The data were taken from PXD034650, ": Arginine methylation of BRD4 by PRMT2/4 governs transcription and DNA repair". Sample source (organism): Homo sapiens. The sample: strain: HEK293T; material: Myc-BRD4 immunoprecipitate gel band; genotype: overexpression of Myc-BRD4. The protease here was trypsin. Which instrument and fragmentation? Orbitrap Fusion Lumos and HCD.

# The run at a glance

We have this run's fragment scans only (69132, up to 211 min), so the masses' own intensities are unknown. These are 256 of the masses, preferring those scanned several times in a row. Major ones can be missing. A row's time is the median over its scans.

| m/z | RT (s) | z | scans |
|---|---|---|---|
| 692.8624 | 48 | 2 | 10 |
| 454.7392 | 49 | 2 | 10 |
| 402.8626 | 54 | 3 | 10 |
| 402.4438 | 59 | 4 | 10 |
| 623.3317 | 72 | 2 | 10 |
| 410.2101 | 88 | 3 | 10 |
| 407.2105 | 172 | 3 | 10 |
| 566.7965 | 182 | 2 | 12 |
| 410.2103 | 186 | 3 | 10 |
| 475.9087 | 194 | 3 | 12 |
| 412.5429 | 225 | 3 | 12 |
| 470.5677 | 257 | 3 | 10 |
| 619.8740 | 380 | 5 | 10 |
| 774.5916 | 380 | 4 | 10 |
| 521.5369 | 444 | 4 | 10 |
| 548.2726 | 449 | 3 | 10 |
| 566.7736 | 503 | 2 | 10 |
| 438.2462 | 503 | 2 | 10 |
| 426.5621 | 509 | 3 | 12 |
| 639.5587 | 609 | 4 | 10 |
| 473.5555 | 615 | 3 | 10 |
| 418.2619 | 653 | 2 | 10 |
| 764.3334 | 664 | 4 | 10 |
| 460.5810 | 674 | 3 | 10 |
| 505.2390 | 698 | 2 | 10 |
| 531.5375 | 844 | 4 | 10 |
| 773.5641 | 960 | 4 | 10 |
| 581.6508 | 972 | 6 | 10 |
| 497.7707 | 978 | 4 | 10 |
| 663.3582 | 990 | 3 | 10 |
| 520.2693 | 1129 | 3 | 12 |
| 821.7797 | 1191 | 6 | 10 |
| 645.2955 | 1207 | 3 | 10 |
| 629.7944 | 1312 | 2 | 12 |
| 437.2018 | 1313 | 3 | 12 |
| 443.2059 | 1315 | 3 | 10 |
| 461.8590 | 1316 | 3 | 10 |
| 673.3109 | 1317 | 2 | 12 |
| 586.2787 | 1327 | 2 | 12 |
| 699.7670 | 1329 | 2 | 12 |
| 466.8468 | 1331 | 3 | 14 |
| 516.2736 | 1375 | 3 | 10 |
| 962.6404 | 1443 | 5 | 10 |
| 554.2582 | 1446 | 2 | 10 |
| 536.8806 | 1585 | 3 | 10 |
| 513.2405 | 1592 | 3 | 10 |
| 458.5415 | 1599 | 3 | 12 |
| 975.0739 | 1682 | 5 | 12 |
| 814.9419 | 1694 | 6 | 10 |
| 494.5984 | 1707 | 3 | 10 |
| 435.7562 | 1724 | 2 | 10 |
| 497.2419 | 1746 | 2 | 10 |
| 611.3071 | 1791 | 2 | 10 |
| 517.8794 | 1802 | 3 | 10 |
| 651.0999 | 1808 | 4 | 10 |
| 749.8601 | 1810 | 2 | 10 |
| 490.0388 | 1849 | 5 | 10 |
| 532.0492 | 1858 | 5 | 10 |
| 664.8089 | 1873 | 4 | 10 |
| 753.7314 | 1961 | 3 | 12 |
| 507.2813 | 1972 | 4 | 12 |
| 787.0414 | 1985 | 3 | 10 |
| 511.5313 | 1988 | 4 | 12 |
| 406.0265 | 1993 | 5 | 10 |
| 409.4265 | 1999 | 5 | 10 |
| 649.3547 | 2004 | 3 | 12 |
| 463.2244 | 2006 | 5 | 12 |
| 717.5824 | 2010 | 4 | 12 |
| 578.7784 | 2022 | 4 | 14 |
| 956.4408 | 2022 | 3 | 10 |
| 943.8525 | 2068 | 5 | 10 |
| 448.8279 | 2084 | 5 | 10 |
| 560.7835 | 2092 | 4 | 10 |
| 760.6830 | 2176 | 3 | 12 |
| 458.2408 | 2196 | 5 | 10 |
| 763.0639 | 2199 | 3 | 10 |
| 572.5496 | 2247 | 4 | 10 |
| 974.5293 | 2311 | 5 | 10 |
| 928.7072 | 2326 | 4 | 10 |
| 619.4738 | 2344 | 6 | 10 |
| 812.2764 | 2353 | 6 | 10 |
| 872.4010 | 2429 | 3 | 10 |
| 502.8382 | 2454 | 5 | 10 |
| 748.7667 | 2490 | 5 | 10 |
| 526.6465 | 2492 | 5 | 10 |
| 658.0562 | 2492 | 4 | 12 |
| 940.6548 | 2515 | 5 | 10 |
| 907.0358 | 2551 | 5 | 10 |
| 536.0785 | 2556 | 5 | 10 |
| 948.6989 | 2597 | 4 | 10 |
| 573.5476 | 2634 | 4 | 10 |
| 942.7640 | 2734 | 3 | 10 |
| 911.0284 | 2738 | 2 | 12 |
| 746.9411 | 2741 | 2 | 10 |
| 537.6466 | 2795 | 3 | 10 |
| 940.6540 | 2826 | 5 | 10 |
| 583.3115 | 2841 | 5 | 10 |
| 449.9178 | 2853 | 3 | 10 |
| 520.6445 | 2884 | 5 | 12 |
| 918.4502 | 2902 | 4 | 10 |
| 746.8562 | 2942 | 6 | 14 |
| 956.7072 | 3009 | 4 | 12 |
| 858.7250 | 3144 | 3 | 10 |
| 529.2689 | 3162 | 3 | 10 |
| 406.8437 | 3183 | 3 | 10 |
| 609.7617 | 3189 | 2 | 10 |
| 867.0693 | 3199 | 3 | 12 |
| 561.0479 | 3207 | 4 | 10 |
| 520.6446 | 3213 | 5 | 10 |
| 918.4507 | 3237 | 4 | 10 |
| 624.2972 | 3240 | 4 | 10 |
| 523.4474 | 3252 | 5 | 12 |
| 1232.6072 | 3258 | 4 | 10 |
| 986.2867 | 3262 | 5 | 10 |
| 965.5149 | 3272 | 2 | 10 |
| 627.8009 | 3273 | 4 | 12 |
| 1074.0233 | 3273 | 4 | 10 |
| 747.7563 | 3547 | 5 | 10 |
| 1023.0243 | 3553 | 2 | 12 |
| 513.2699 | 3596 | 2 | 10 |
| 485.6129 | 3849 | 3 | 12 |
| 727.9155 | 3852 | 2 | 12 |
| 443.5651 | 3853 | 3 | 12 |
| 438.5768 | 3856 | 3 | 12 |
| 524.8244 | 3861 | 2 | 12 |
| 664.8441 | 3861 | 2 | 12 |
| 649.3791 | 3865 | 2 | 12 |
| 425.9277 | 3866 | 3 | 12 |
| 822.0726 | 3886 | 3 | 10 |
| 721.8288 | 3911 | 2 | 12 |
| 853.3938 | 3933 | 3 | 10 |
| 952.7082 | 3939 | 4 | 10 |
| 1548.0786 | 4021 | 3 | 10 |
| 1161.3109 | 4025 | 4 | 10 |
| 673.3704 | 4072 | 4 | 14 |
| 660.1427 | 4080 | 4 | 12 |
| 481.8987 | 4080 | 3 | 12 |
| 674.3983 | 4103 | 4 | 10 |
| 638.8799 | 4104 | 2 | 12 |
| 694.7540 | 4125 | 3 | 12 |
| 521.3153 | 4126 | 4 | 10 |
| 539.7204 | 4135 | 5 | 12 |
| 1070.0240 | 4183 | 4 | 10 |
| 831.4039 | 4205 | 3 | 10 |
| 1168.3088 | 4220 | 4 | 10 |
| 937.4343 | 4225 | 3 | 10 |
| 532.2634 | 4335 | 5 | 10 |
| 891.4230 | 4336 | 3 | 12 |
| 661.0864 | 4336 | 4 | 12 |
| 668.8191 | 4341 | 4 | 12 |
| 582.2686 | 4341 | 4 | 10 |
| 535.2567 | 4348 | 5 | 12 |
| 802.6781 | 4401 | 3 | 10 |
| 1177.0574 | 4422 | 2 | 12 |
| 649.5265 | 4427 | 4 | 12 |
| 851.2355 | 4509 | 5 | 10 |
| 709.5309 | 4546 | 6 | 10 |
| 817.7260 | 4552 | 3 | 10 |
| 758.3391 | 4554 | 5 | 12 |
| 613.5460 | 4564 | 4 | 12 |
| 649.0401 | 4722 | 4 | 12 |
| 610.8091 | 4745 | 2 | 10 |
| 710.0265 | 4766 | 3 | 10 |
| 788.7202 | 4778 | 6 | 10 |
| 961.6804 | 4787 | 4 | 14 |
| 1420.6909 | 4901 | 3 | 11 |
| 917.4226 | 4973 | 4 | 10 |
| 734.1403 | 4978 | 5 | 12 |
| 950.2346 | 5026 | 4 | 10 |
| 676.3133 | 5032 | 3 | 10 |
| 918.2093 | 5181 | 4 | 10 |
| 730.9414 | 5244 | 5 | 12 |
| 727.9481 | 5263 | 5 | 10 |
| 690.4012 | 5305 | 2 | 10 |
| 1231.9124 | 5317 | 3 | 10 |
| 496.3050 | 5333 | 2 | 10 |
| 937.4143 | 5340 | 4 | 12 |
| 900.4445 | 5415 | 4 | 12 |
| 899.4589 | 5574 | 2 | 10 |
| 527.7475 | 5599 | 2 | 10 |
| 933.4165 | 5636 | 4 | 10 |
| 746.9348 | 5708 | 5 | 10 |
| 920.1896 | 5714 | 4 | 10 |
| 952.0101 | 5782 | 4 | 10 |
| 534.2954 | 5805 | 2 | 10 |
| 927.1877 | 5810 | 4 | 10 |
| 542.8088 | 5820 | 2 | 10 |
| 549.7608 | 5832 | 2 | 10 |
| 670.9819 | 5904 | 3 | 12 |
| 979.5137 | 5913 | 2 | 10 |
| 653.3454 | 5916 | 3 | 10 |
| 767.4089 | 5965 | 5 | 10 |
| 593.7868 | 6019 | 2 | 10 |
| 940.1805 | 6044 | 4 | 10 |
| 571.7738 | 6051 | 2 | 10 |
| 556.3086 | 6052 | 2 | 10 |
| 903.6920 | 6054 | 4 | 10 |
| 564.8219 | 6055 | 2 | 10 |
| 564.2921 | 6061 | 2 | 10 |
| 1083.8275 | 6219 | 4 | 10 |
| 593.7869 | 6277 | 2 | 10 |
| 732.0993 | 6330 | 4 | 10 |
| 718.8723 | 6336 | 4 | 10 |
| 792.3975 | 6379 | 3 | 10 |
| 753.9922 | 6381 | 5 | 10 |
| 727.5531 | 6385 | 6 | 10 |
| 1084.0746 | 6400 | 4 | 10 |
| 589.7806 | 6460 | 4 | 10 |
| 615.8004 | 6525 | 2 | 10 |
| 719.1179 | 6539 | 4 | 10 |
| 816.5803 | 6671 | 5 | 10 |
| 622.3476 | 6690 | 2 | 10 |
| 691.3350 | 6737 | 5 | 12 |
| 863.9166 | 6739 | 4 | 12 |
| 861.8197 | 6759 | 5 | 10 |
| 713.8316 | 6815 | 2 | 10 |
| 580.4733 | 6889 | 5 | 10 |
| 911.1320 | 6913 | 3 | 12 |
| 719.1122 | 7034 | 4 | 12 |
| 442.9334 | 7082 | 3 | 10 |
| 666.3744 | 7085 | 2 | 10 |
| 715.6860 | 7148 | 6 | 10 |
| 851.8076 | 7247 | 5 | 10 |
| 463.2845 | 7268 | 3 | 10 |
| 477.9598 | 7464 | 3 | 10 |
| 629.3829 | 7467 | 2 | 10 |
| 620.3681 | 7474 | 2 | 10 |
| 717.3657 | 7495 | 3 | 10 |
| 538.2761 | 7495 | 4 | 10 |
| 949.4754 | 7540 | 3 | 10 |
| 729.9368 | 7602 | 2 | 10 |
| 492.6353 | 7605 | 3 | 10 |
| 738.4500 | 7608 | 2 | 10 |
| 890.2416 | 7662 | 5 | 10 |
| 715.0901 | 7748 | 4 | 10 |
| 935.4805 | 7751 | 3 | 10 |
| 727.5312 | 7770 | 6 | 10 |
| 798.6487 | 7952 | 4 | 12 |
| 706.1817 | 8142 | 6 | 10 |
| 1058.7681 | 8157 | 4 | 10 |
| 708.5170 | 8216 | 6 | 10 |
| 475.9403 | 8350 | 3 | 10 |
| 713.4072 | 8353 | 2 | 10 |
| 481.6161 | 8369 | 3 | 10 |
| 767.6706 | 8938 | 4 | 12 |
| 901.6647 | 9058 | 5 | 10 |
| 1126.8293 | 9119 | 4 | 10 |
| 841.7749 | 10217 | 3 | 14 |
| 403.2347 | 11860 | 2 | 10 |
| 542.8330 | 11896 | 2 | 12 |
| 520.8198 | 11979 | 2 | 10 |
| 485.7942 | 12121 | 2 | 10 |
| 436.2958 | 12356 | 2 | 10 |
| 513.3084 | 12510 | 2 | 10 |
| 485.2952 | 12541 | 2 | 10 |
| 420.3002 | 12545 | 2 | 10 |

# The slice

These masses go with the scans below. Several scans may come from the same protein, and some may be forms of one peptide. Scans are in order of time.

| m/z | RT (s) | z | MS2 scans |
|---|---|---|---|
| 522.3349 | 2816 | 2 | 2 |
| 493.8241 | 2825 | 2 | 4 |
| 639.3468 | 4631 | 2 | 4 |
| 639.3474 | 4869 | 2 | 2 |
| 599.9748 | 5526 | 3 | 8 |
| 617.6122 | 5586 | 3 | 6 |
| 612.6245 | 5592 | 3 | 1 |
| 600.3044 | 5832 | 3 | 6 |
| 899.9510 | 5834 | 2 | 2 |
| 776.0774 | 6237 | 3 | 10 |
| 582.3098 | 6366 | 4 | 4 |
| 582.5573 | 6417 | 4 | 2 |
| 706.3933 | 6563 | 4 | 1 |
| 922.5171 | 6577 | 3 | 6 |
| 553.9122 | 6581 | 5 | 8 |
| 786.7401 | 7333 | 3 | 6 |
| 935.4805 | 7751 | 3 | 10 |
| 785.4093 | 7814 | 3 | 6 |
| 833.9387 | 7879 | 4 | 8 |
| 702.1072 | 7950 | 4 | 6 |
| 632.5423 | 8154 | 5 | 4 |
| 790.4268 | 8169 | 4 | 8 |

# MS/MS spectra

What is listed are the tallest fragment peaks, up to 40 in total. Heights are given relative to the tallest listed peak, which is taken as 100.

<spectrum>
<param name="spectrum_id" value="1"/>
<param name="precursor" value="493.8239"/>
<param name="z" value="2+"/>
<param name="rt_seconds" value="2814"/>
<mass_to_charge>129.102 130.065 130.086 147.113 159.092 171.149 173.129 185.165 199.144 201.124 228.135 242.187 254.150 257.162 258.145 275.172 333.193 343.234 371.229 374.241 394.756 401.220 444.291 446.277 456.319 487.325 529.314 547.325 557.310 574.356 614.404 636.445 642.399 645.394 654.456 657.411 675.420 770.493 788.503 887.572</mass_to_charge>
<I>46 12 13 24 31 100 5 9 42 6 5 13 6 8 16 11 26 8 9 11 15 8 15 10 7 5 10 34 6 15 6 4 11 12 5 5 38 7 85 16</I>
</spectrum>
Ions assigned:
ion	m/z
y1-H2O	129.102
y1-NH3	130.086
y1	147.113
imm(W)	159.092
a2	171.149
b2	199.144
y2	333.193
LKT internal	343.234
y6++	394.756
TLW internal	401.220
y7++	444.291
y3	446.277
LKTL internal	456.319
y4-H2O	529.314
y4	547.325
b6-H2O	636.445
b6	654.456
y5-H2O	657.411
y5	675.420
y6-H2O	770.493
y6	788.503
y7	887.572
Best hit: VVLKTLWK, probability 0.99
Likely co-fragmented peptide: IKNM(ox)GSWASLVQK (3+, m/z 493.27): b2 242.187, y2 275.172, y3 374.241, y4 487.325, y5 574.356, y6 645.394

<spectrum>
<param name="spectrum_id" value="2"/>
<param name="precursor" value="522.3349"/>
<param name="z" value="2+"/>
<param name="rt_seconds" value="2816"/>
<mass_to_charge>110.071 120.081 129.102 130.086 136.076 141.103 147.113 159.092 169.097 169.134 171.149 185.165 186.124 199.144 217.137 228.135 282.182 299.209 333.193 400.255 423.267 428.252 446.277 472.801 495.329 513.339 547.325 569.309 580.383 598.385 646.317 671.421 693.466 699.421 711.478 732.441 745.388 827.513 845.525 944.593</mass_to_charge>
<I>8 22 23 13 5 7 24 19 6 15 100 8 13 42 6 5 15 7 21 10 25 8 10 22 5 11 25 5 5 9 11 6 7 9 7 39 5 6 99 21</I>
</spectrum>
Compared with scan 1, this peptide measures about 57.02 Da heavier. The peaks in common include that scan's b2, y1, y2, y3 and y4. Shifted by that mass, divided by the ion's charge: that scan's b6 to 711.478, y5 to 732.441, y6 to 845.525, y6++ to 423.267, y7 to 944.593.
Ions assigned:
ion	m/z
y1-H2O	129.102
y1-NH3	130.086
y1	147.113
imm(W)	159.092
a2	171.149
b2	199.144
LK(cam) internal	299.209
y2	333.193
LK(cam)T internal	400.255
y6++	423.267
y3	446.277
y7++	472.801
LK(cam)TL internal	513.339
y4	547.325
b5-H2O	580.383
b6-H2O	693.466
b6	711.478
y5	732.441
y6-H2O	827.513
y6	845.525
y7	944.593
Best hit: VVLK(cam)TLWK, probability 0.90

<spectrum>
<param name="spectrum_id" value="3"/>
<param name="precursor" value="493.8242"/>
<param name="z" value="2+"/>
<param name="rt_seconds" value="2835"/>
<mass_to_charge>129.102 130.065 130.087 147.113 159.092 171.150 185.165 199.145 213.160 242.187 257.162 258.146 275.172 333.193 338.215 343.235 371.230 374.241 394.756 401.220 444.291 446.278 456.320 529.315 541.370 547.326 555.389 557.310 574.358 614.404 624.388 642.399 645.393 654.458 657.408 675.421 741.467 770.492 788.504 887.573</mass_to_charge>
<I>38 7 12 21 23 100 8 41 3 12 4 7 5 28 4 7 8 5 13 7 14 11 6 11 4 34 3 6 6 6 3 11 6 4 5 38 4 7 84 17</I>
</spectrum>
The same precursor as scan 1 and at about the same time. Shared peaks include that scan's y2, y3, y4, y5, y6, y6++, y7 and y7++.
Ions assigned:
ion	m/z
y1-H2O	129.102
y1-NH3	130.087
y1	147.113
imm(W)	159.092
a2	171.150
VL-CO internal	185.165
b2	199.145
VL internal	213.160
LK internal	242.187
y2	333.193
y5++	338.215
LKT internal	343.235
y6++	394.756
TLW internal	401.220
y7++	444.291
y3	446.278
LKTL internal	456.320
y4-H2O	529.315
b5	541.370
y4	547.326
b6	654.458
y5-H2O	657.408
y5	675.421
y6-H2O	770.492
y6	788.504
y7	887.573
Best hit: VVLKTLWK, probability 0.99

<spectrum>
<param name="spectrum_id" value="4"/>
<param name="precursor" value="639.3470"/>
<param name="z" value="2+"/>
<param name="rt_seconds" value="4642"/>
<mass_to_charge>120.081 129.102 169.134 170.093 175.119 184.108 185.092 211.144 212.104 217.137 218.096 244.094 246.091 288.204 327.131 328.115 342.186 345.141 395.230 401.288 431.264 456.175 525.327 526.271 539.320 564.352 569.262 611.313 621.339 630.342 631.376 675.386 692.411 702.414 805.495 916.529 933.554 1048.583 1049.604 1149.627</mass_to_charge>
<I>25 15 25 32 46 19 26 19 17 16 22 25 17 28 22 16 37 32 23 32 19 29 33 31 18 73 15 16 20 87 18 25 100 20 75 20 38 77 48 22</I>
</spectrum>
Ions assigned:
ion	m/z
y1	175.119
b2-H2O	212.104
N(deam)Q internal	244.094
y2	288.204
b3-H2O	327.131
b3-NH3	328.115
b3	345.141
y3	401.288
b4-NH3	456.175
y4	564.352
b5-NH3	569.262
p-H2O++	630.342
y5-NH3	675.386
y5	692.411
y6	805.495
y7-NH3	916.529
y7	933.554
y8	1048.583
y9	1149.627
Best hit: QTN(deam)QLQYLLR, probability 0.99

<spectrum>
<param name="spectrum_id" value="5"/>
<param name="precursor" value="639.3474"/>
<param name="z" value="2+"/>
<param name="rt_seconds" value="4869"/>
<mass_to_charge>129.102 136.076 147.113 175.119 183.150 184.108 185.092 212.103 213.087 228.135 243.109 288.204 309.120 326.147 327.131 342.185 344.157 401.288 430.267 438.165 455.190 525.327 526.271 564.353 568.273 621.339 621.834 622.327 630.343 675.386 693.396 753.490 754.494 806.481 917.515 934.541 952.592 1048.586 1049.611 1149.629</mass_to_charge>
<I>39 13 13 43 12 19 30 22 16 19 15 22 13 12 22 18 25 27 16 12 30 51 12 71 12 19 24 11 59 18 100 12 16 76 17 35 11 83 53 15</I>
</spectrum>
The same precursor as scan 4, but 4 min later. A modification may sit on another residue here, which would move the fragments between the two sites. The peaks in common include scan 4's y1, y2, y3, y4, y8 and y9.
Ions assigned:
ion	m/z
imm(Y)	136.076
y1	175.119
b2-H2O	212.103
b2-NH3	213.087
NQ internal	243.109
y2	288.204
b3-H2O	326.147
b3-NH3	327.131
b3	344.157
y3	401.288
b4-NH3	455.190
y4	564.353
b5-NH3	568.273
p-H2O++	630.343
y5	693.396
y6	806.481
y7-NH3	917.515
y7	934.541
y8	1048.586
y9	1149.629
Best hit: QTNQLQ(deam)YLLR, probability 0.99

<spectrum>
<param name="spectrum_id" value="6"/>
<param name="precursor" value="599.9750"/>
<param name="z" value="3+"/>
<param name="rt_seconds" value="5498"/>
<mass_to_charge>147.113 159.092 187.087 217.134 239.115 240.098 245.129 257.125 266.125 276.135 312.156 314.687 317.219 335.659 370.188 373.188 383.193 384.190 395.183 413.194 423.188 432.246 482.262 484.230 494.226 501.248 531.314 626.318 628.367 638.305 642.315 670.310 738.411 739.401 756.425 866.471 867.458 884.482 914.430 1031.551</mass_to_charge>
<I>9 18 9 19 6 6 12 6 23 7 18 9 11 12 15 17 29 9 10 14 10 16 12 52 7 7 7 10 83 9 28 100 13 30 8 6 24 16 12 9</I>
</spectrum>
Ions assigned:
ion	m/z
y1	147.113
imm(W)	159.092
PF-CO internal	217.134
PF internal	245.129
QQ internal	257.125
b2	266.125
QF internal	276.135
PVD internal	312.156
y6++	314.687
y3	317.219
b5++	335.659
PFQ internal	373.188
PVDA internal	383.193
b6++	384.190
b3-H2O	395.183
b3	413.194
y4	432.246
PVDAV internal	482.262
b4	484.230
PFQQ internal	501.248
y5	531.314
y6	628.367
a5	642.315
b5	670.310
y7-H2O	738.411
y7-NH3	739.401
y7	756.425
y8-H2O	866.471
y8-NH3	867.458
y8	884.482
b7	914.430
y9	1031.551
Best hit: HQFAWPFQQPVDAVK, probability 0.99

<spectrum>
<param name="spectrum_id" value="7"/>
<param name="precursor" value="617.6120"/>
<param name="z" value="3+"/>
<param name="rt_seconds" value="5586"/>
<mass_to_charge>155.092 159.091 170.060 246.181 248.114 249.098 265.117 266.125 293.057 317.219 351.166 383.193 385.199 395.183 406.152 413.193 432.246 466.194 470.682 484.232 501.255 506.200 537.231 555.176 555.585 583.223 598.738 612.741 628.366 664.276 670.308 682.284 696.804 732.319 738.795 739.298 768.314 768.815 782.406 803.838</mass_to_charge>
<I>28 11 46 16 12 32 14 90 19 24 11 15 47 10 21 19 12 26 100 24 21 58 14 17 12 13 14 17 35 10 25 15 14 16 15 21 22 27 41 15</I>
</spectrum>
Ions assigned: -
Best hit: unknown

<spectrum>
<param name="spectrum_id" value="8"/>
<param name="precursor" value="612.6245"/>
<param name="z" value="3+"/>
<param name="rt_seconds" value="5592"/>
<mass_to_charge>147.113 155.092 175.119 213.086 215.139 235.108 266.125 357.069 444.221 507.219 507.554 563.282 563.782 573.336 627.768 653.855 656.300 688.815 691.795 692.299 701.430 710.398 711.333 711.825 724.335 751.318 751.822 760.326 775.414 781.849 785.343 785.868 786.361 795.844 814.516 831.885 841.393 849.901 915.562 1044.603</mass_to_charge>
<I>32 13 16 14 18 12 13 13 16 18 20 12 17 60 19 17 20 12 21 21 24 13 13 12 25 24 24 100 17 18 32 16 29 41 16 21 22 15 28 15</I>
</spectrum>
Ions assigned: -
Best hit: unidentified

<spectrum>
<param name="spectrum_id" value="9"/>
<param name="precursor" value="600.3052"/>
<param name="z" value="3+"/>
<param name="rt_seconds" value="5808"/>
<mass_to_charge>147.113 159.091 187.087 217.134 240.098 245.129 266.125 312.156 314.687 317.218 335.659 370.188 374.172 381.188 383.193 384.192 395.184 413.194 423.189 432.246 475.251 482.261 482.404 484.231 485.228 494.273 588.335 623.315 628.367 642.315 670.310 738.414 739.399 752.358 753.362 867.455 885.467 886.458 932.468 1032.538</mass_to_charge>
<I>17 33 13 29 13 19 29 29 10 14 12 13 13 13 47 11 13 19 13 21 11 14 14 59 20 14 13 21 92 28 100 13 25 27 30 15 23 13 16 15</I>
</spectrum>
Compared with scan 6, this peptide measures about 0.99 Da heavier. Shared peaks include scan 6's b4, b5, b5++, y1, y3, y4, y6 and y6++. Shifted by that mass: that scan's y8 to 885.467, y9 to 1032.538.
Ions assigned:
ion	m/z
y1	147.113
imm(W)	159.091
PF-CO internal	217.134
PF internal	245.129
b2	266.125
PVD internal	312.156
y6++	314.687
y3	317.218
b5++	335.659
PFQ(deam) internal	374.172
PVDA internal	383.193
b3-H2O	395.184
b3	413.194
y4	432.246
PVDAV internal	482.261
b4	484.231
y6	628.367
a5	642.315
b5	670.310
y7-H2O	738.414
y7-NH3	739.399
y8-H2O	867.455
y8	885.467
y9	1032.538
Best hit: HQFAWPFQ(deam)QPVDAVK, probability 0.95

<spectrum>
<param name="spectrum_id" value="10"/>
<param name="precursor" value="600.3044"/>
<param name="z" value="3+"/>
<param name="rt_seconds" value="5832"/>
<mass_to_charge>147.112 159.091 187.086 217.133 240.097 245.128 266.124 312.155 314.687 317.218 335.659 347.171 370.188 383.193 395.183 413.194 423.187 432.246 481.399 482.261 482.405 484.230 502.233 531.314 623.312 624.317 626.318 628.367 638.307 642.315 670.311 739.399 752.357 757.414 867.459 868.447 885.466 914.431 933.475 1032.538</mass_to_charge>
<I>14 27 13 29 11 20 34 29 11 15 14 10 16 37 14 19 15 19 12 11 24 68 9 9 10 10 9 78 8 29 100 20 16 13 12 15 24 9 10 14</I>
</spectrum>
Same precursor as scan 9 and at about the same time. A modification may sit on another residue here, which would move the fragments between the two sites. Shared peaks include that scan's b5++, y1, y3, y4, y6, y6++, y8 and y9.
Ions assigned:
ion	m/z
y1	147.112
imm(W)	159.091
PF-CO internal	217.133
PF internal	245.128
b2	266.124
PVD internal	312.155
y6++	314.687
y3	317.218
b5++	335.659
QFA internal	347.171
PVDA internal	383.193
b3-H2O	395.183
b3	413.194
y4	432.246
PVDAV internal	482.261
b4	484.230
PFQQ(deam) internal	502.233
y5	531.314
y6	628.367
a5	642.315
b5	670.311
y7-H2O	739.399
y7	757.414
y8-H2O	867.459
y8-NH3	868.447
y8	885.466
b7	914.431
y9	1032.538
Best hit: HQFAWPFQQ(deam)PVDAVK, probability 0.95

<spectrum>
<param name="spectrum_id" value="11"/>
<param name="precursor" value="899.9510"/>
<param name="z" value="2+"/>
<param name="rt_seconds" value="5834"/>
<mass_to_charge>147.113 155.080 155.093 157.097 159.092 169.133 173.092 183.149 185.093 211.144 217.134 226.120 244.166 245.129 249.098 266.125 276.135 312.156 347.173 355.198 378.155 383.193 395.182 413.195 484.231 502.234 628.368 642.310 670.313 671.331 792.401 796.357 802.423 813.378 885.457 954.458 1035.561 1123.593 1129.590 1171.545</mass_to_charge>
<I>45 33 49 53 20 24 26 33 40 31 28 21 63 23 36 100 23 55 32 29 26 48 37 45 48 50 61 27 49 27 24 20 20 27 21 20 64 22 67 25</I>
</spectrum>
Same neutral mass as scan 10, at another charge and at about the same time. Shared peaks include that scan's b2, b3, b4, b5, y1 and y6.
Ions assigned:
ion	m/z
y1	147.113
imm(W)	159.092
b2-NH3	249.098
b2	266.125
PVD internal	312.156
QFA internal	347.173
PVDA internal	383.193
b3-H2O	395.182
b3	413.195
b4	484.231
PFQQ(deam) internal	502.234
y6	628.368
b5	670.313
y10	1129.590
Best hit: HQFAWPFQQ(deam)PVDAVK, probability 0.60; or HQFAWPFQ(deam)QPVDAVK, probability 0.40
The doubt is over which residue is modified.

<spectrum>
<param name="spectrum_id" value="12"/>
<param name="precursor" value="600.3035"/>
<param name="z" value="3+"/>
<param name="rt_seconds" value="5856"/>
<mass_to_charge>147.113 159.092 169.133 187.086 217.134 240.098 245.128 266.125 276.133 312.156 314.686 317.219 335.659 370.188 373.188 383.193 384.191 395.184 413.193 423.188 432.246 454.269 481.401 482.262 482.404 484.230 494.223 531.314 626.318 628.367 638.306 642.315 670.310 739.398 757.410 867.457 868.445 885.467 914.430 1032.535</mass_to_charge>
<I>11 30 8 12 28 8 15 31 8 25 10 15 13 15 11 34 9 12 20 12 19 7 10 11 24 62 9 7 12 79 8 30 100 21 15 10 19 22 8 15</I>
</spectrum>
The same precursor as scan 10 and at about the same time. The peaks in common include that scan's y3, y4, y5, y6, y6++, y7, y8 and y9.
Ions assigned:
ion	m/z
y1	147.113
imm(W)	159.092
PF-CO internal	217.134
PF internal	245.128
b2	266.125
QF internal	276.133
PVD internal	312.156
y6++	314.686
y3	317.219
b5++	335.659
PFQ internal	373.188
PVDA internal	383.193
b3-H2O	395.184
b3	413.193
y4	432.246
PVDAV internal	482.262
b4	484.230
y5	531.314
y6	628.367
a5	642.315
b5	670.310
y7-H2O	739.398
y7	757.410
y8-H2O	867.457
y8-NH3	868.445
y8	885.467
b7	914.430
y9	1032.535
Best hit: HQFAWPFQQ(deam)PVDAVK, probability 0.98

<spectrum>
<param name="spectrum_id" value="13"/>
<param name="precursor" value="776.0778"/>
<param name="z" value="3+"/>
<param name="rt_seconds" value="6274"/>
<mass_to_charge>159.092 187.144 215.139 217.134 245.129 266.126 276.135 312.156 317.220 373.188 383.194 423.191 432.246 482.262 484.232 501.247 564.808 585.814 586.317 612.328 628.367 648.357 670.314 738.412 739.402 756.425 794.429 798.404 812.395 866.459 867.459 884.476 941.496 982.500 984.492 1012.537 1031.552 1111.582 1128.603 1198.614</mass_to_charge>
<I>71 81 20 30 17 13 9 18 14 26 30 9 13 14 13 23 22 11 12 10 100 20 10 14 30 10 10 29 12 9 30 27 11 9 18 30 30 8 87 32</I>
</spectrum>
Compared with scan 6, this peptide measures about 528.31 Da heavier. Recurring here: scan 6's y3, y4, y6, y7, y8 and y9. Shifted by that mass: that scan's b2 to 794.429 (b6 here), b3 to 941.496 (b7 here), b4 to 1012.537 (b8 here), b5 to 1198.614 (b9 here).
Ions assigned:
ion	m/z
imm(W)	159.092
a2	187.144
b2	215.139
PF-CO internal	217.134
PF internal	245.129
HQ internal	266.126
QF internal	276.135
PVD internal	312.156
y3	317.220
PFQ internal	373.188
PVDA internal	383.194
y4	432.246
PVDAV internal	482.262
HQFA internal	484.232
PFQQ internal	501.247
y10++	564.808
y6	628.367
b5-H2O	648.357
y7-H2O	738.412
y7-NH3	739.402
y7	756.425
b6	794.429
y8-NH3	867.459
y8	884.476
b7	941.496
b8	1012.537
y9	1031.552
y10-NH3	1111.582
y10	1128.603
b9	1198.614
Best hit: TLWKHQFAWPFQQPVDAVK, probability 0.99

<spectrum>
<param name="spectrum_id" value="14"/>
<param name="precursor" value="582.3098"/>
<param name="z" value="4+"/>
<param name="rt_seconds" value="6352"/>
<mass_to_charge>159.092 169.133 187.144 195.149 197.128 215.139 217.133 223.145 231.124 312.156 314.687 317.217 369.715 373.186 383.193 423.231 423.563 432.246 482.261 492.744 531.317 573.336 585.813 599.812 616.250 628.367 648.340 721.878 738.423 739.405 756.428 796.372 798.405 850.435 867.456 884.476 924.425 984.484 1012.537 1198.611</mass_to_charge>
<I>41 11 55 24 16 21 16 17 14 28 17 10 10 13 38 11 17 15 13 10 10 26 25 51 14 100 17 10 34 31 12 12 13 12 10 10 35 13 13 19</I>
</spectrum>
Same neutral mass as scan 13, at another charge. Shared peaks include that scan's b2, b8, b9, y3, y4, y6, y7 and y8.
Ions assigned:
ion	m/z
imm(W)	159.092
a2	187.144
b2-H2O	197.128
b2	215.139
PVD internal	312.156
y6++	314.687
y3	317.217
y7-H2O++	369.715
PFQ internal	373.186
PVDA internal	383.193
y4	432.246
PVDAV internal	482.261
y5	531.317
b9++	599.812
y6	628.367
b10++	648.340
b11++	721.878
y7-H2O	738.423
y7-NH3	739.405
y7	756.428
y8-NH3	867.456
y8	884.476
b8	1012.537
b9	1198.611
Best hit: TLWKHQFAWPFQQPVDAVK, probability 0.99

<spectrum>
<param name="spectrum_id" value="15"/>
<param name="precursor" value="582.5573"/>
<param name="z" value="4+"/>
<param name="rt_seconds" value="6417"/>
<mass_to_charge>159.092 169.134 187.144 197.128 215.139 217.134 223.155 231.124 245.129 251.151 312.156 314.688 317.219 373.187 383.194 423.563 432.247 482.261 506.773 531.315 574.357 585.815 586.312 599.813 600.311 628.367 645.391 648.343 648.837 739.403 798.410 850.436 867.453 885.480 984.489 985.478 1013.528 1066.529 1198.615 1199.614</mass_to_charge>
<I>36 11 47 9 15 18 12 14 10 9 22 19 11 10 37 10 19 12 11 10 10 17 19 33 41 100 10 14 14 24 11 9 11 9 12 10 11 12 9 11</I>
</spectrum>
Relative to scan 13, the neutral mass is about 0.99 Da heavier. Shared peaks include that scan's b2, b9, y3, y4 and y6.
Ions assigned:
ion	m/z
imm(W)	159.092
a2	187.144
b2-H2O	197.128
b2	215.139
PF-CO internal	217.134
PF internal	245.129
PVD internal	312.156
y6++	314.688
y3	317.219
PVDA internal	383.194
y4	432.247
PVDAV internal	482.261
b8++	506.773
y5	531.315
b9++	599.813
b9++ M+1	600.311
y6	628.367
b10++	648.343
y7-NH3	739.403
y8-H2O	867.453
b9	1198.615
b9 M+1	1199.614
Best hit: TLWKHQFAWPFQ(deam)QPVDAVK, probability 0.55; or TLWKHQFAWPFQQ(deam)PVDAVK, probability 0.35; or TLWKHQFAWPFQQPVDAVK as its M+1 isotope, probability 0.05

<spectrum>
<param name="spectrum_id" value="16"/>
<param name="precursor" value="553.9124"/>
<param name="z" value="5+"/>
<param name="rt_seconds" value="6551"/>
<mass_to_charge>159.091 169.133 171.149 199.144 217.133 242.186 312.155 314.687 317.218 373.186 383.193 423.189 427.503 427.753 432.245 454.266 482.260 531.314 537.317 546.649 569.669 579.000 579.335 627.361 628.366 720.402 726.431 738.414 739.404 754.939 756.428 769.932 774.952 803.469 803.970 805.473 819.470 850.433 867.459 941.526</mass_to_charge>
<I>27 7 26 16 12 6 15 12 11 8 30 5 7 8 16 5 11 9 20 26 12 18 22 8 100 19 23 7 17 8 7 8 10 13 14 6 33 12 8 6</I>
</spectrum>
Relative to scan 13, the neutral mass is about 439.31 Da heavier. Recurring here: that scan's y3, y4, y6 and y7.
Ions assigned:
ion	m/z
imm(W)	159.091
a2	171.149
b2	199.144
LK internal	242.186
PVD internal	312.155
y6++	314.687
y3	317.218
PFQ internal	373.186
PVDA internal	383.193
y4	432.245
PVDAV internal	482.260
y5	531.314
b13+++	546.649
b14+++	579.000
b14+++ M+1	579.335
y6	628.366
b12++	726.431
y7-H2O	738.414
y7-NH3	739.404
y7	756.428
b13++	819.470
y8-NH3	867.459
b15++	941.526
Best hit: VVLKTLWKHQFAWPFQQPVDAVK, probability 0.90

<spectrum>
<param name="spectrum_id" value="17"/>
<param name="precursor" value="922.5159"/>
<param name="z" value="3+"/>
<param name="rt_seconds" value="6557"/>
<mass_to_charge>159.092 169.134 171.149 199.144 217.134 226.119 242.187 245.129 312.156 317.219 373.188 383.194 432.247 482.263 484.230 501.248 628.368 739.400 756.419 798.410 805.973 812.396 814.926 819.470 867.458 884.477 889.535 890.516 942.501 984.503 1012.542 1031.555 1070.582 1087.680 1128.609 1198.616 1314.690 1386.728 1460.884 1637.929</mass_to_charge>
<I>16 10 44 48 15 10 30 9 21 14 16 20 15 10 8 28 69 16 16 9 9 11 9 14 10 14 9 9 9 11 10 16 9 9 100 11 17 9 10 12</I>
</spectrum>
The same neutral mass as scan 16, in a different charge state and at about the same time. Shared peaks include that scan's b2, b13++, y3, y4, y6 and y7.
Ions assigned:
ion	m/z
imm(W)	159.092
a2	171.149
b2	199.144
PF-CO internal	217.134
QP internal	226.119
LK internal	242.187
PF internal	245.129
PVD internal	312.156
y3	317.219
PFQ internal	373.188
PVDA internal	383.194
y4	432.247
PVDAV internal	482.263
HQFA internal	484.230
PFQQ internal	501.248
y6	628.368
y7-NH3	739.400
y7	756.419
b13++	819.470
y8-NH3	867.458
y8	884.477
y9	1031.555
b9-H2O	1087.680
y10	1128.609
y11	1314.690
b13	1637.929
Best hit: VVLKTLWKHQFAWPFQQPVDAVK, probability 0.90

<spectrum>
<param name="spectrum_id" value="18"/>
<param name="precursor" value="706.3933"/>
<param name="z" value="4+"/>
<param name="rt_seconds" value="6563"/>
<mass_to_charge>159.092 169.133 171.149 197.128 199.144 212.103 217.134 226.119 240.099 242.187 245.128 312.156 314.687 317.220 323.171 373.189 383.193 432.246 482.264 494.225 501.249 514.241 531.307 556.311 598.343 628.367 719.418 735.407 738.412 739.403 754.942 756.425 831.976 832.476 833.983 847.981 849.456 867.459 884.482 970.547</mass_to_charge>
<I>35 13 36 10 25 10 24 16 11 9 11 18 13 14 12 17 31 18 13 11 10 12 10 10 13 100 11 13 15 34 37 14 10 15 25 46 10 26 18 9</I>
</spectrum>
Ions assigned:
ion	m/z
imm(W)	159.092
PV-CO internal	169.133
a2	171.149
PV internal	197.128
b2	199.144
PF-CO internal	217.134
QP internal	226.119
LK internal	242.187
PF internal	245.128
PVD internal	312.156
y6++	314.687
y3	317.220
PFQ internal	373.189
PVDA internal	383.193
y4	432.246
PVDAV internal	482.264
PFQQ internal	501.249
y5	531.307
y6	628.367
b11++	719.418
y7-H2O	738.412
y7-NH3	739.403
b12++	754.942
y7	756.425
b13++	847.981
y8-NH3	867.459
y8	884.482
Best hit: VVLKTLWKH(cam)QFAWPFQQPVDAVK, probability 0.15; or VVLKTLWK(cam)HQFAWPFQQPVDAVK, probability 0.10; or VVLK(cam)TLWKHQFAWPFQQPVDAVK, probability 0.10
The doubt is over which residue is modified.

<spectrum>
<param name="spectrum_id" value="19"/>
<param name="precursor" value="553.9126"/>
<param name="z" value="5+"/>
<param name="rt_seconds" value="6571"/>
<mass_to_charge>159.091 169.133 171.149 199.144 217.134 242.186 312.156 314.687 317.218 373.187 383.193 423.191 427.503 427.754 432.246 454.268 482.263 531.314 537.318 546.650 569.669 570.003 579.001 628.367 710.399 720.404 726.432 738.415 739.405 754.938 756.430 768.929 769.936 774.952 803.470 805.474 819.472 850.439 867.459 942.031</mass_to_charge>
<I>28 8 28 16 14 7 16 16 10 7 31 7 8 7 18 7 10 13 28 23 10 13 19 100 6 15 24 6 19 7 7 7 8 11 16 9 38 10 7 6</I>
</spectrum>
Same neutral mass as scan 17, at another charge and at about the same time. Shared peaks include that scan's b2, b13++, y3, y4, y6 and y7.
Ions assigned:
ion	m/z
imm(W)	159.091
a2	171.149
b2	199.144
LK internal	242.186
PVD internal	312.156
y6++	314.687
y3	317.218
PFQ internal	373.187
PVDA internal	383.193
y4	432.246
PVDAV internal	482.263
y5	531.314
b13+++	546.650
b14+++	579.001
y6	628.367
b12++	726.432
y7-H2O	738.415
y7-NH3	739.405
y7	756.430
b13++	819.472
y8-NH3	867.459
Best hit: VVLKTLWKHQFAWPFQQPVDAVK, probability 0.90

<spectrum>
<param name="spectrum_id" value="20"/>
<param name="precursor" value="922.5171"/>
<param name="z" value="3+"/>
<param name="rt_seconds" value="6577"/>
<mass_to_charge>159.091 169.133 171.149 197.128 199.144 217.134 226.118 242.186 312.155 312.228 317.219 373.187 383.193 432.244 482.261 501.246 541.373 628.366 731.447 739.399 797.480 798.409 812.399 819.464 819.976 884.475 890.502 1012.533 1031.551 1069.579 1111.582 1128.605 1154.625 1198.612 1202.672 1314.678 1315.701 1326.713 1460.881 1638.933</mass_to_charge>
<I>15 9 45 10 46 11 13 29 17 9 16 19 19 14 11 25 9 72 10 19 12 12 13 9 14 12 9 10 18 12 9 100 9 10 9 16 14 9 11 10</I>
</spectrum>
The same neutral mass as scan 19, at another charge and at about the same time. The peaks in common include that scan's b2, b13++, y3, y4 and y6.
Ions assigned:
ion	m/z
imm(W)	159.091
PV-CO internal	169.133
a2	171.149
PV internal	197.128
b2	199.144
QP internal	226.118
LK internal	242.186
PVD internal	312.155
b3	312.228
y3	317.219
PFQ internal	373.187
PVDA internal	383.193
y4	432.244
PVDAV internal	482.261
PFQQ internal	501.246
b5	541.373
y6	628.366
y7-NH3	739.399
b13++	819.464
y8	884.475
y9	1031.551
b17++	1069.579
y10-NH3	1111.582
y10	1128.605
y11	1314.678
Best hit: VVLKTLWKHQFAWPFQQPVDAVK, probability 0.90

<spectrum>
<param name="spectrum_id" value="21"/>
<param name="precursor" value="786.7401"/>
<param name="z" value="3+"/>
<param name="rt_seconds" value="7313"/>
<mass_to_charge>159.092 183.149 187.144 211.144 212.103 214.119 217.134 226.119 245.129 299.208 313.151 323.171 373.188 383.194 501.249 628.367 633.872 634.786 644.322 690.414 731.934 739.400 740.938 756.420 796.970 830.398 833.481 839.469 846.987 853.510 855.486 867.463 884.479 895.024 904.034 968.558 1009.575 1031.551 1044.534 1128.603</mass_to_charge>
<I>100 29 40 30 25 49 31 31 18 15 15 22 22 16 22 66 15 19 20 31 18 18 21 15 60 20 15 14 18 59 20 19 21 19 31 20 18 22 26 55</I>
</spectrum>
Ions assigned:
ion	m/z
imm(W)	159.092
a2	187.144
y3-H2O	299.208
PFQ internal	373.188
PVDA internal	383.194
y6	628.367
y7-NH3	739.400
y7	756.420
y8-NH3	867.463
y8	884.479
y9	1031.551
b8	1044.534
y10	1128.603
Best hit: TLW(diox)KHQFAWPFQQPVDAVK, probability 0.30

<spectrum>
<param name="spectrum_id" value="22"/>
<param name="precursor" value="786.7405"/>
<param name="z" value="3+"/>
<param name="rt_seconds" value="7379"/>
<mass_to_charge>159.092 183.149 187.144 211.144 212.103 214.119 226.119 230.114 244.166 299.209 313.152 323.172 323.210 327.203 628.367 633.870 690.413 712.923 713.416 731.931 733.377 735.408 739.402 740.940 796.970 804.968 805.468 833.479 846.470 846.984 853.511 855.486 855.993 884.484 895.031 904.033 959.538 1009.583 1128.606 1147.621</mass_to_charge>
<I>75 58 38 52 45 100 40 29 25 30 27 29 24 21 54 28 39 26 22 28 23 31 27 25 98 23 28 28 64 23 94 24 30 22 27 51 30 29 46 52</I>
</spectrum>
Ions assigned:
ion	m/z
imm(W)	159.092
a2	187.144
y3-H2O	299.209
y6	628.367
y7-NH3	739.402
y8	884.484
y10	1128.606
Best hit: TLWKHQFAW(diox)PFQQPVDAVK, probability 0.20; or TLW(diox)KHQFAWPFQQPVDAVK, probability 0.20
The doubt is over which residue is modified.

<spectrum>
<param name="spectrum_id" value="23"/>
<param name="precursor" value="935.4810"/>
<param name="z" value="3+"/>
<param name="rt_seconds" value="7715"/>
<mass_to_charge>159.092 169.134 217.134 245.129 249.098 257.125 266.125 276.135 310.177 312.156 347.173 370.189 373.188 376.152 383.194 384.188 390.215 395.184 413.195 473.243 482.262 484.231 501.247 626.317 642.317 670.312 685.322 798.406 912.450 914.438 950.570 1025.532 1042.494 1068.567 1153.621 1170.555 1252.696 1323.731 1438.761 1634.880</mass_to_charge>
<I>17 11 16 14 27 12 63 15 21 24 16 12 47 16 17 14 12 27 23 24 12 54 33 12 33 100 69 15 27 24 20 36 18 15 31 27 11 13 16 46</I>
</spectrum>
Against scan 6, this peptide measures about 1006.52 Da heavier. The peaks in common include that scan's b2, b3, b4, b5, b6++ and b7. Shifted by that mass: that scan's y1 to 1153.621 (y9 here), y3 to 1323.731 (y11 here), y4 to 1438.761 (y12 here), y6 to 1634.880 (y14 here).
Ions assigned:
ion	m/z
imm(W)	159.092
PF-CO internal	217.134
PF internal	245.129
b2-NH3	249.098
QQ internal	257.125
b2	266.125
QF internal	276.135
y2	310.177
PVD internal	312.156
QFA internal	347.173
PFQ internal	373.188
PDY internal	376.152
PVDA internal	383.194
b6++	384.188
b3-H2O	395.184
b3	413.195
y3	473.243
PVDAV internal	482.262
b4	484.231
PFQQ internal	501.247
a5	642.317
b5	670.312
y5	685.322
y6	798.406
y7	912.450
b7	914.438
y8	1025.532
b8	1042.494
y9	1153.621
b9	1170.555
y10	1252.696
y11	1323.731
y12	1438.761
y14	1634.880
Best hit: HQFAWPFQQPVDAVKLNLPDYYK, probability 0.99

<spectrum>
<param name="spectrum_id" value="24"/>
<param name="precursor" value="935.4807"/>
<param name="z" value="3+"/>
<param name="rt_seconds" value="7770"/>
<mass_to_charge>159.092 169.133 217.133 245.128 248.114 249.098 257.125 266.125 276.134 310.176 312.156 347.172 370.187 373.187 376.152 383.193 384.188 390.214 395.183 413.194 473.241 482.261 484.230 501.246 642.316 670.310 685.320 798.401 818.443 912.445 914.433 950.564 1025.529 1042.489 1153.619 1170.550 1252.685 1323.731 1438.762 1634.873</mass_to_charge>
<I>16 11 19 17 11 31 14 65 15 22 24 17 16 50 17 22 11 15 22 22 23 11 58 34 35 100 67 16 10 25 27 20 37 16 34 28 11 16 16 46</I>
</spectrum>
The same precursor as scan 23. Recurring here: scan 23's y6, y7, y8, y9, y10, y11, y12 and y14.
Ions assigned:
ion	m/z
imm(W)	159.092
PF-CO internal	217.133
PF internal	245.128
b2-H2O	248.114
b2-NH3	249.098
QQ internal	257.125
b2	266.125
QF internal	276.134
y2	310.176
PVD internal	312.156
QFA internal	347.172
PFQ internal	373.187
PDY internal	376.152
PVDA internal	383.193
b6++	384.188
b3-H2O	395.183
b3	413.194
y3	473.241
PVDAV internal	482.261
b4	484.230
PFQQ internal	501.246
a5	642.316
b5	670.310
y5	685.320
y6	798.401
y7	912.445
b7	914.433
y8	1025.529
b8	1042.489
y9	1153.619
b9	1170.550
y10	1252.685
y11	1323.731
y12	1438.762
y14	1634.873
Best hit: HQFAWPFQQPVDAVKLNLPDYYK, probability 0.99

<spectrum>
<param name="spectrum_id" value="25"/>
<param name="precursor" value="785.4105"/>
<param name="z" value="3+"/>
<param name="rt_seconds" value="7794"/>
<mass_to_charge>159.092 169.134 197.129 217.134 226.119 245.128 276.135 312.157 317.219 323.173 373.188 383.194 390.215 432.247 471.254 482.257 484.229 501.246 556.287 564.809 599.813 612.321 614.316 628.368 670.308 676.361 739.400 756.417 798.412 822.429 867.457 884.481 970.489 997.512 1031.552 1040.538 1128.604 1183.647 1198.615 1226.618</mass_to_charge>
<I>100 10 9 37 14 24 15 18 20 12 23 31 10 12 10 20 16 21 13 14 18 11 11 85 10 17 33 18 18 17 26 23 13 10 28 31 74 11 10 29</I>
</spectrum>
Relative to scan 13, the neutral mass is about 28.00 Da heavier. The peaks in common include scan 13's y3, y4, y6, y7, y8, y9, y10 and y10++. Shifted by that mass: scan 13's b6 to 822.429, b8 to 1040.538, b9 to 1226.618.
Ions assigned:
ion	m/z
imm(W)	159.092
b2-H2O	197.129
PF-CO internal	217.134
QP internal	226.119
PF internal	245.128
QF internal	276.135
PVD internal	312.157
y3	317.219
PFQ internal	373.188
PVDA internal	383.194
y4	432.247
HQFA internal	484.229
PFQQ internal	501.246
y10-NH3++	556.287
y10++	564.809
y6	628.368
b5-H2O	676.361
y7-NH3	739.400
y7	756.417
b6	822.429
y8-NH3	867.457
y8	884.481
y9	1031.552
b8	1040.538
y10	1128.604
a9	1198.615
b9	1226.618
Best hit: TLWK(fo)HQFAWPFQQPVDAVK, probability 0.70; or (fo)-TLWKHQFAWPFQQPVDAVK, probability 0.15; or T(fo)LWKHQFAWPFQQPVDAVK, probability 0.05
The doubt is over which residue is modified.

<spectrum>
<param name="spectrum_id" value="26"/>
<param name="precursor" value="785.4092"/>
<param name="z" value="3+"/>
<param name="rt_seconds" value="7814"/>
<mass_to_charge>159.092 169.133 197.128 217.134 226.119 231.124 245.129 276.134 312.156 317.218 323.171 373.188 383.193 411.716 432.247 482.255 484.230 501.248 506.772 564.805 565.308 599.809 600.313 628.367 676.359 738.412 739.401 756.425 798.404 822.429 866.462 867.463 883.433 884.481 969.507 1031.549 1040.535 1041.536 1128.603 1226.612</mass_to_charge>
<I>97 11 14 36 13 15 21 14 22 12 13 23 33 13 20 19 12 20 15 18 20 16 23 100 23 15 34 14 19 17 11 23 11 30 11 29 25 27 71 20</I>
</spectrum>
Ions assigned:
ion	m/z
imm(W)	159.092
b2-H2O	197.128
PF-CO internal	217.134
QP internal	226.119
PF internal	245.129
QF internal	276.134
PVD internal	312.156
y3	317.218
PFQ internal	373.188
PVDA internal	383.193
b6++	411.716
y4	432.247
HQFA internal	484.230
PFQQ internal	501.248
y10++	564.805
y10++ M+1	565.308
y6	628.367
b5-H2O	676.359
y7-H2O	738.412
y7-NH3	739.401
y7	756.425
b6	822.429
y8-NH3	867.463
y8	884.481
y9	1031.549
b8	1040.535
b8 M+1	1041.536
y10	1128.603
b9	1226.612
Best hit: TLWK(fo)HQFAWPFQQPVDAVK, probability 0.50; or (fo)-TLWKHQFAWPFQQPVDAVK, probability 0.30; or T(fo)LWKHQFAWPFQQPVDAVK, probability 0.05
The doubt is over which residue is modified.

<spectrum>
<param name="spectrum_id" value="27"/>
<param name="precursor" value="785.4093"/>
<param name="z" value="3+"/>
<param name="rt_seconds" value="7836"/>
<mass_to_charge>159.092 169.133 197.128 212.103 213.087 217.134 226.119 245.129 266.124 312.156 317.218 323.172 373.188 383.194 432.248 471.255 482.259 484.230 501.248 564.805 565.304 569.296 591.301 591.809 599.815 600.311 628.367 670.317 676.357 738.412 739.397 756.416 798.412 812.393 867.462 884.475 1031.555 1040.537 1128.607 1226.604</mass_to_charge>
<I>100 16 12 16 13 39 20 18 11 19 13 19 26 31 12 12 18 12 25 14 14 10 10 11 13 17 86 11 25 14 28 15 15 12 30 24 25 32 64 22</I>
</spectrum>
Ions assigned:
ion	m/z
imm(W)	159.092
b2-H2O	197.128
PF-CO internal	217.134
QP internal	226.119
PF internal	245.129
HQ internal	266.124
PVD internal	312.156
y3	317.218
PFQ internal	373.188
PVDA internal	383.194
y4	432.248
PVDAV internal	482.259
HQFA internal	484.230
PFQQ internal	501.248
y10++	564.805
y10++ M+1	565.304
y6	628.367
b5-H2O	676.357
y7-H2O	738.412
y7-NH3	739.397
y7	756.416
y8-NH3	867.462
y8	884.475
y9	1031.555
b8	1040.537
y10	1128.607
b9	1226.604
Best hit: TLWK(fo)HQFAWPFQQPVDAVK, probability 0.20; or (fo)-TLWKHQFAWPFQQPVDAVK, probability 0.10; or T(fo)LWKHQFAWPFQQPVDAVK, probability 0.05
The doubt is over which residue is modified.

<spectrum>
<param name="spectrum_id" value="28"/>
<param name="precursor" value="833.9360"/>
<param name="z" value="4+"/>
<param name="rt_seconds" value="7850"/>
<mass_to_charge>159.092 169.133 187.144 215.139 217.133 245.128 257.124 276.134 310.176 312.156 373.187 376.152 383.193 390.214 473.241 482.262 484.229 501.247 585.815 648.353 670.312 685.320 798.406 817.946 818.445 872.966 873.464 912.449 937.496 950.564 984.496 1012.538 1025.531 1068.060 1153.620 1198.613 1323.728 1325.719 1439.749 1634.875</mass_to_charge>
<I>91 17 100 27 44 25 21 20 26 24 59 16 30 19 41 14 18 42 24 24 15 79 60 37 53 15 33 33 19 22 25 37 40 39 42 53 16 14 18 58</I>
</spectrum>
Relative to scan 23, the neutral mass is about 528.29 Da heavier. Recurring here: scan 23's y3, y5, y6, y7, y8, y9, y11 and y14. Shifted by that mass: that scan's b4 to 1012.538 (b8 here), b5 to 1198.613 (b9 here).
Ions assigned:
ion	m/z
imm(W)	159.092
a2	187.144
b2	215.139
PF-CO internal	217.133
PF internal	245.128
QQ internal	257.124
QF internal	276.134
y2	310.176
PVD internal	312.156
PFQ internal	373.187
PDY internal	376.152
PVDA internal	383.193
y3	473.241
PVDAV internal	482.262
HQFA internal	484.229
PFQQ internal	501.247
b5-H2O	648.353
y5	685.320
y6	798.406
y14++	817.946
y14++ M+1	818.445
y15-H2O++	872.966
y15-NH3++	873.464
y7	912.449
y16-NH3++	937.496
b8	1012.538
y8	1025.531
y18++	1068.060
y9	1153.620
b9	1198.613
y11	1323.728
y14	1634.875
Best hit: TLWKHQFAWPFQQPVDAVKLNLPDYYK, probability 0.90

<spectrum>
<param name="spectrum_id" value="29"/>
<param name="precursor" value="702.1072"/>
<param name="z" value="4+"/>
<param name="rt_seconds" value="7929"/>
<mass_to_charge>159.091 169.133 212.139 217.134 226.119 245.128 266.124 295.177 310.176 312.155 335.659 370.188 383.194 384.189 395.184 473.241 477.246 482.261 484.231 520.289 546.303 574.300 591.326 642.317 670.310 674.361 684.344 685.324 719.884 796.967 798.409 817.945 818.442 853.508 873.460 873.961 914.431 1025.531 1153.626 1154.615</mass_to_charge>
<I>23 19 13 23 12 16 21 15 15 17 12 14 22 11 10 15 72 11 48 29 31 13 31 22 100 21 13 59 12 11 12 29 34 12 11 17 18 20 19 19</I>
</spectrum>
Ions assigned:
ion	m/z
imm(W)	159.091
PF-CO internal	217.134
PF internal	245.128
b2	266.124
y2	310.176
PVD internal	312.155
b5++	335.659
PVDA internal	383.194
b6++	384.189
b3-H2O	395.184
y3	473.241
PVDAV internal	482.261
b4	484.231
a5	642.317
b5	670.310
y5	685.324
y12++	719.884
y6	798.409
y14++	817.945
y14++ M+1	818.442
y15-H2O++	873.460
y15-NH3++	873.961
b7	914.431
y8	1025.531
y9	1153.626
Best hit: HQFAWPFQQ(deam)PVDAVKLNLPDYYK, probability 0.50; or HQFAWPFQ(deam)QPVDAVKLNLPDYYK, probability 0.45
The doubt is over which residue is modified.

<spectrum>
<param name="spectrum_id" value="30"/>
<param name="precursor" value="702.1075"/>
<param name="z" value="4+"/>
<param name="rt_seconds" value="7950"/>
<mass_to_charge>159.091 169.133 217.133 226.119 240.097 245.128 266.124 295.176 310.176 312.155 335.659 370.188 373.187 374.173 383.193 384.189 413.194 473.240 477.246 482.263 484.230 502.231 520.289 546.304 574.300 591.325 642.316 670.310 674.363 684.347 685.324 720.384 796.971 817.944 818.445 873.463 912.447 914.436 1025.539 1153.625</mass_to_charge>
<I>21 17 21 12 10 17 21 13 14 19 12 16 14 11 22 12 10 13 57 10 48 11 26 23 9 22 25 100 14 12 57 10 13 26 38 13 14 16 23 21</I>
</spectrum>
Ions assigned:
ion	m/z
imm(W)	159.091
PF-CO internal	217.133
PF internal	245.128
b2	266.124
y2	310.176
PVD internal	312.155
b5++	335.659
PFQ internal	373.187
PVDA internal	383.193
b6++	384.189
b3	413.194
y3	473.240
PVDAV internal	482.263
b4	484.230
PFQQ(deam) internal	502.231
a5	642.316
b5	670.310
y5	685.324
y14++	817.944
y14++ M+1	818.445
y15-H2O++	873.463
y7	912.447
b7	914.436
y8	1025.539
y9	1153.625
Best hit: HQFAWPFQQ(deam)PVDAVKLNLPDYYK, probability 0.45; or HQFAWPFQ(deam)QPVDAVKLNLPDYYK, probability 0.40
The doubt is over which residue is modified.

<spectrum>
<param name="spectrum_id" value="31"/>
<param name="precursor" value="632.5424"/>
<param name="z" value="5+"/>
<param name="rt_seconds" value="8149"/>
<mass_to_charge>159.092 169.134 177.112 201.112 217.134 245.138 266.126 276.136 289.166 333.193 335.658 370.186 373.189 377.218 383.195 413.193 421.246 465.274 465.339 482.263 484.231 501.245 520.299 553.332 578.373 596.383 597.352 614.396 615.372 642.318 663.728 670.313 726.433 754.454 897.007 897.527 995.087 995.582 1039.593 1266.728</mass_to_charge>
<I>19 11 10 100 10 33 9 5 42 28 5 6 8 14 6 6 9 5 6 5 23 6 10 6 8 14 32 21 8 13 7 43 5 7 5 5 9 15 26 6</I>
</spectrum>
Against scan 23, this peptide measures about 354.25 Da heavier. Shared peaks include scan 23's b2, b3, b4 and b5. Shifted by that mass: that scan's y5 to 1039.593 (y8 here), y7 to 1266.728 (y10 here).
Ions assigned:
ion	m/z
imm(W)	159.092
b2	266.126
b5++	335.658
PFQ internal	373.189
PVDA internal	383.195
b3	413.193
PVDAV internal	482.263
b4	484.231
PFQQ internal	501.245
y8++	520.299
a5	642.318
y17+++	663.728
b5	670.313
y12++	754.454
y15++	897.007
y17++	995.087
y17++ M+1	995.582
y8	1039.593
y10	1266.728
Best hit: HQFAWPFQQPVDAVKLNLPDYYKIIK, probability 0.90

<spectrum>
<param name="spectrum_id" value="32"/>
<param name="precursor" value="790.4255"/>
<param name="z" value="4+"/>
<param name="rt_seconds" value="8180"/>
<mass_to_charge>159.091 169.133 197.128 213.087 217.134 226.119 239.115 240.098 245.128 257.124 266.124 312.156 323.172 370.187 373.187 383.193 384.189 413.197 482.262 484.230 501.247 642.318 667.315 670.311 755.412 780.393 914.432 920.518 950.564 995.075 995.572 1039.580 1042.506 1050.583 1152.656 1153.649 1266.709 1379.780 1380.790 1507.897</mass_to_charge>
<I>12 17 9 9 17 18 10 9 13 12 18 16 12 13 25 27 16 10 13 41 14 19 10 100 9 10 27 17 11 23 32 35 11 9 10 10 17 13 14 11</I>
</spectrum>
Same neutral mass as scan 31, in a different charge state. Recurring here: that scan's b2, b3, b4, b5, y8, y10 and y17++.
Ions assigned:
ion	m/z
imm(W)	159.091
PV-CO internal	169.133
PV internal	197.128
PD internal	213.087
PF-CO internal	217.134
QP internal	226.119
PF internal	245.128
QQ internal	257.124
b2	266.124
PVD internal	312.156
PFQ internal	373.187
PVDA internal	383.193
b6++	384.189
b3	413.197
PVDAV internal	482.262
b4	484.230
PFQQ internal	501.247
a5	642.318
b5	670.311
PDYYKI internal	780.393
b7	914.432
y17++	995.075
y17++ M+1	995.572
y8	1039.580
b8	1042.506
y18-NH3++	1050.583
y9	1152.656
y9 M+1	1153.649
y10	1266.709
y11	1379.780
y11 M+1	1380.790
y12	1507.897
Best hit: HQFAWPFQQPVDAVKLNLPDYYKIIK, probability 0.99

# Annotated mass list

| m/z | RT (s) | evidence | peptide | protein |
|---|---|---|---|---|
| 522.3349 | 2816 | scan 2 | VVLK(cam)TLWK | BRD4 |
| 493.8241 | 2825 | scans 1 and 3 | VVLKTLWK | BRD4 |
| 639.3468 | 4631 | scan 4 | QTN(deam)QLQYLLR | BRD4 |
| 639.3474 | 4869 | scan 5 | QTNQLQ(deam)YLLR | BRD4 |
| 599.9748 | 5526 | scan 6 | HQFAWPFQQPVDAVK | BRD4 |
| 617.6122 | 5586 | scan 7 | no label | - |
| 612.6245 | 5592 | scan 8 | no label | - |
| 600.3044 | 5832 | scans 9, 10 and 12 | HQFAWPFQQ(deam)PVDAVK | BRD4 |
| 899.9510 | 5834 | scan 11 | HQFAWPFQQ(deam)PVDAVK (site uncertain) | BRD4 |
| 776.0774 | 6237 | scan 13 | TLWKHQFAWPFQQPVDAVK | BRD4 |
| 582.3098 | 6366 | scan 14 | TLWKHQFAWPFQQPVDAVK | BRD4 |
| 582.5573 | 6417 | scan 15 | TLWKHQFAWPFQ(deam)QPVDAVK (modification uncertain) | BRD4 |
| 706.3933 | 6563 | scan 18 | VVLKTLWKH(cam)QFAWPFQQPVDAVK (only a guess) | BRD4, if the peptide is right |
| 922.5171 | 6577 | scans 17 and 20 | VVLKTLWKHQFAWPFQQPVDAVK | BRD4 |
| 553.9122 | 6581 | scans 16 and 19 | VVLKTLWKHQFAWPFQQPVDAVK | BRD4 |
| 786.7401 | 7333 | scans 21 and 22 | TLW(diox)KHQFAWPFQQPVDAVK (only a guess) | BRD4, if the peptide is right |
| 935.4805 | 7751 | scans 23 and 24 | HQFAWPFQQPVDAVKLNLPDYYK | BRD4 |
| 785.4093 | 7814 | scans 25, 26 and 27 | TLWK(fo)HQFAWPFQQPVDAVK (site uncertain) | BRD4 |
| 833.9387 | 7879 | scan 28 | TLWKHQFAWPFQQPVDAVKLNLPDYYK | BRD4 |
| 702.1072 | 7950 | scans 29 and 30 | HQFAWPFQQ(deam)PVDAVKLNLPDYYK (site uncertain) | BRD4 |
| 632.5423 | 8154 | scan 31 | HQFAWPFQQPVDAVKLNLPDYYKIIK | BRD4 |
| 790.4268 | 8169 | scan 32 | HQFAWPFQQPVDAVKLNLPDYYKIIK | BRD4 |

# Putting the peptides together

- Scans 1, 2, 3, 4, 5, 6, 9, 10, 11, 12, 13, 14, 15, 16, 17, 19, 20, 23, 24, 25, 26, 28, 29, 30, 31 and 32: 8 peptides of Bromodomain-containing protein 4 (BRD4, O60885). These scans cover residues 59-102 of its 1362 residues. Scans 18, 21, 22 and 27 may belong here too.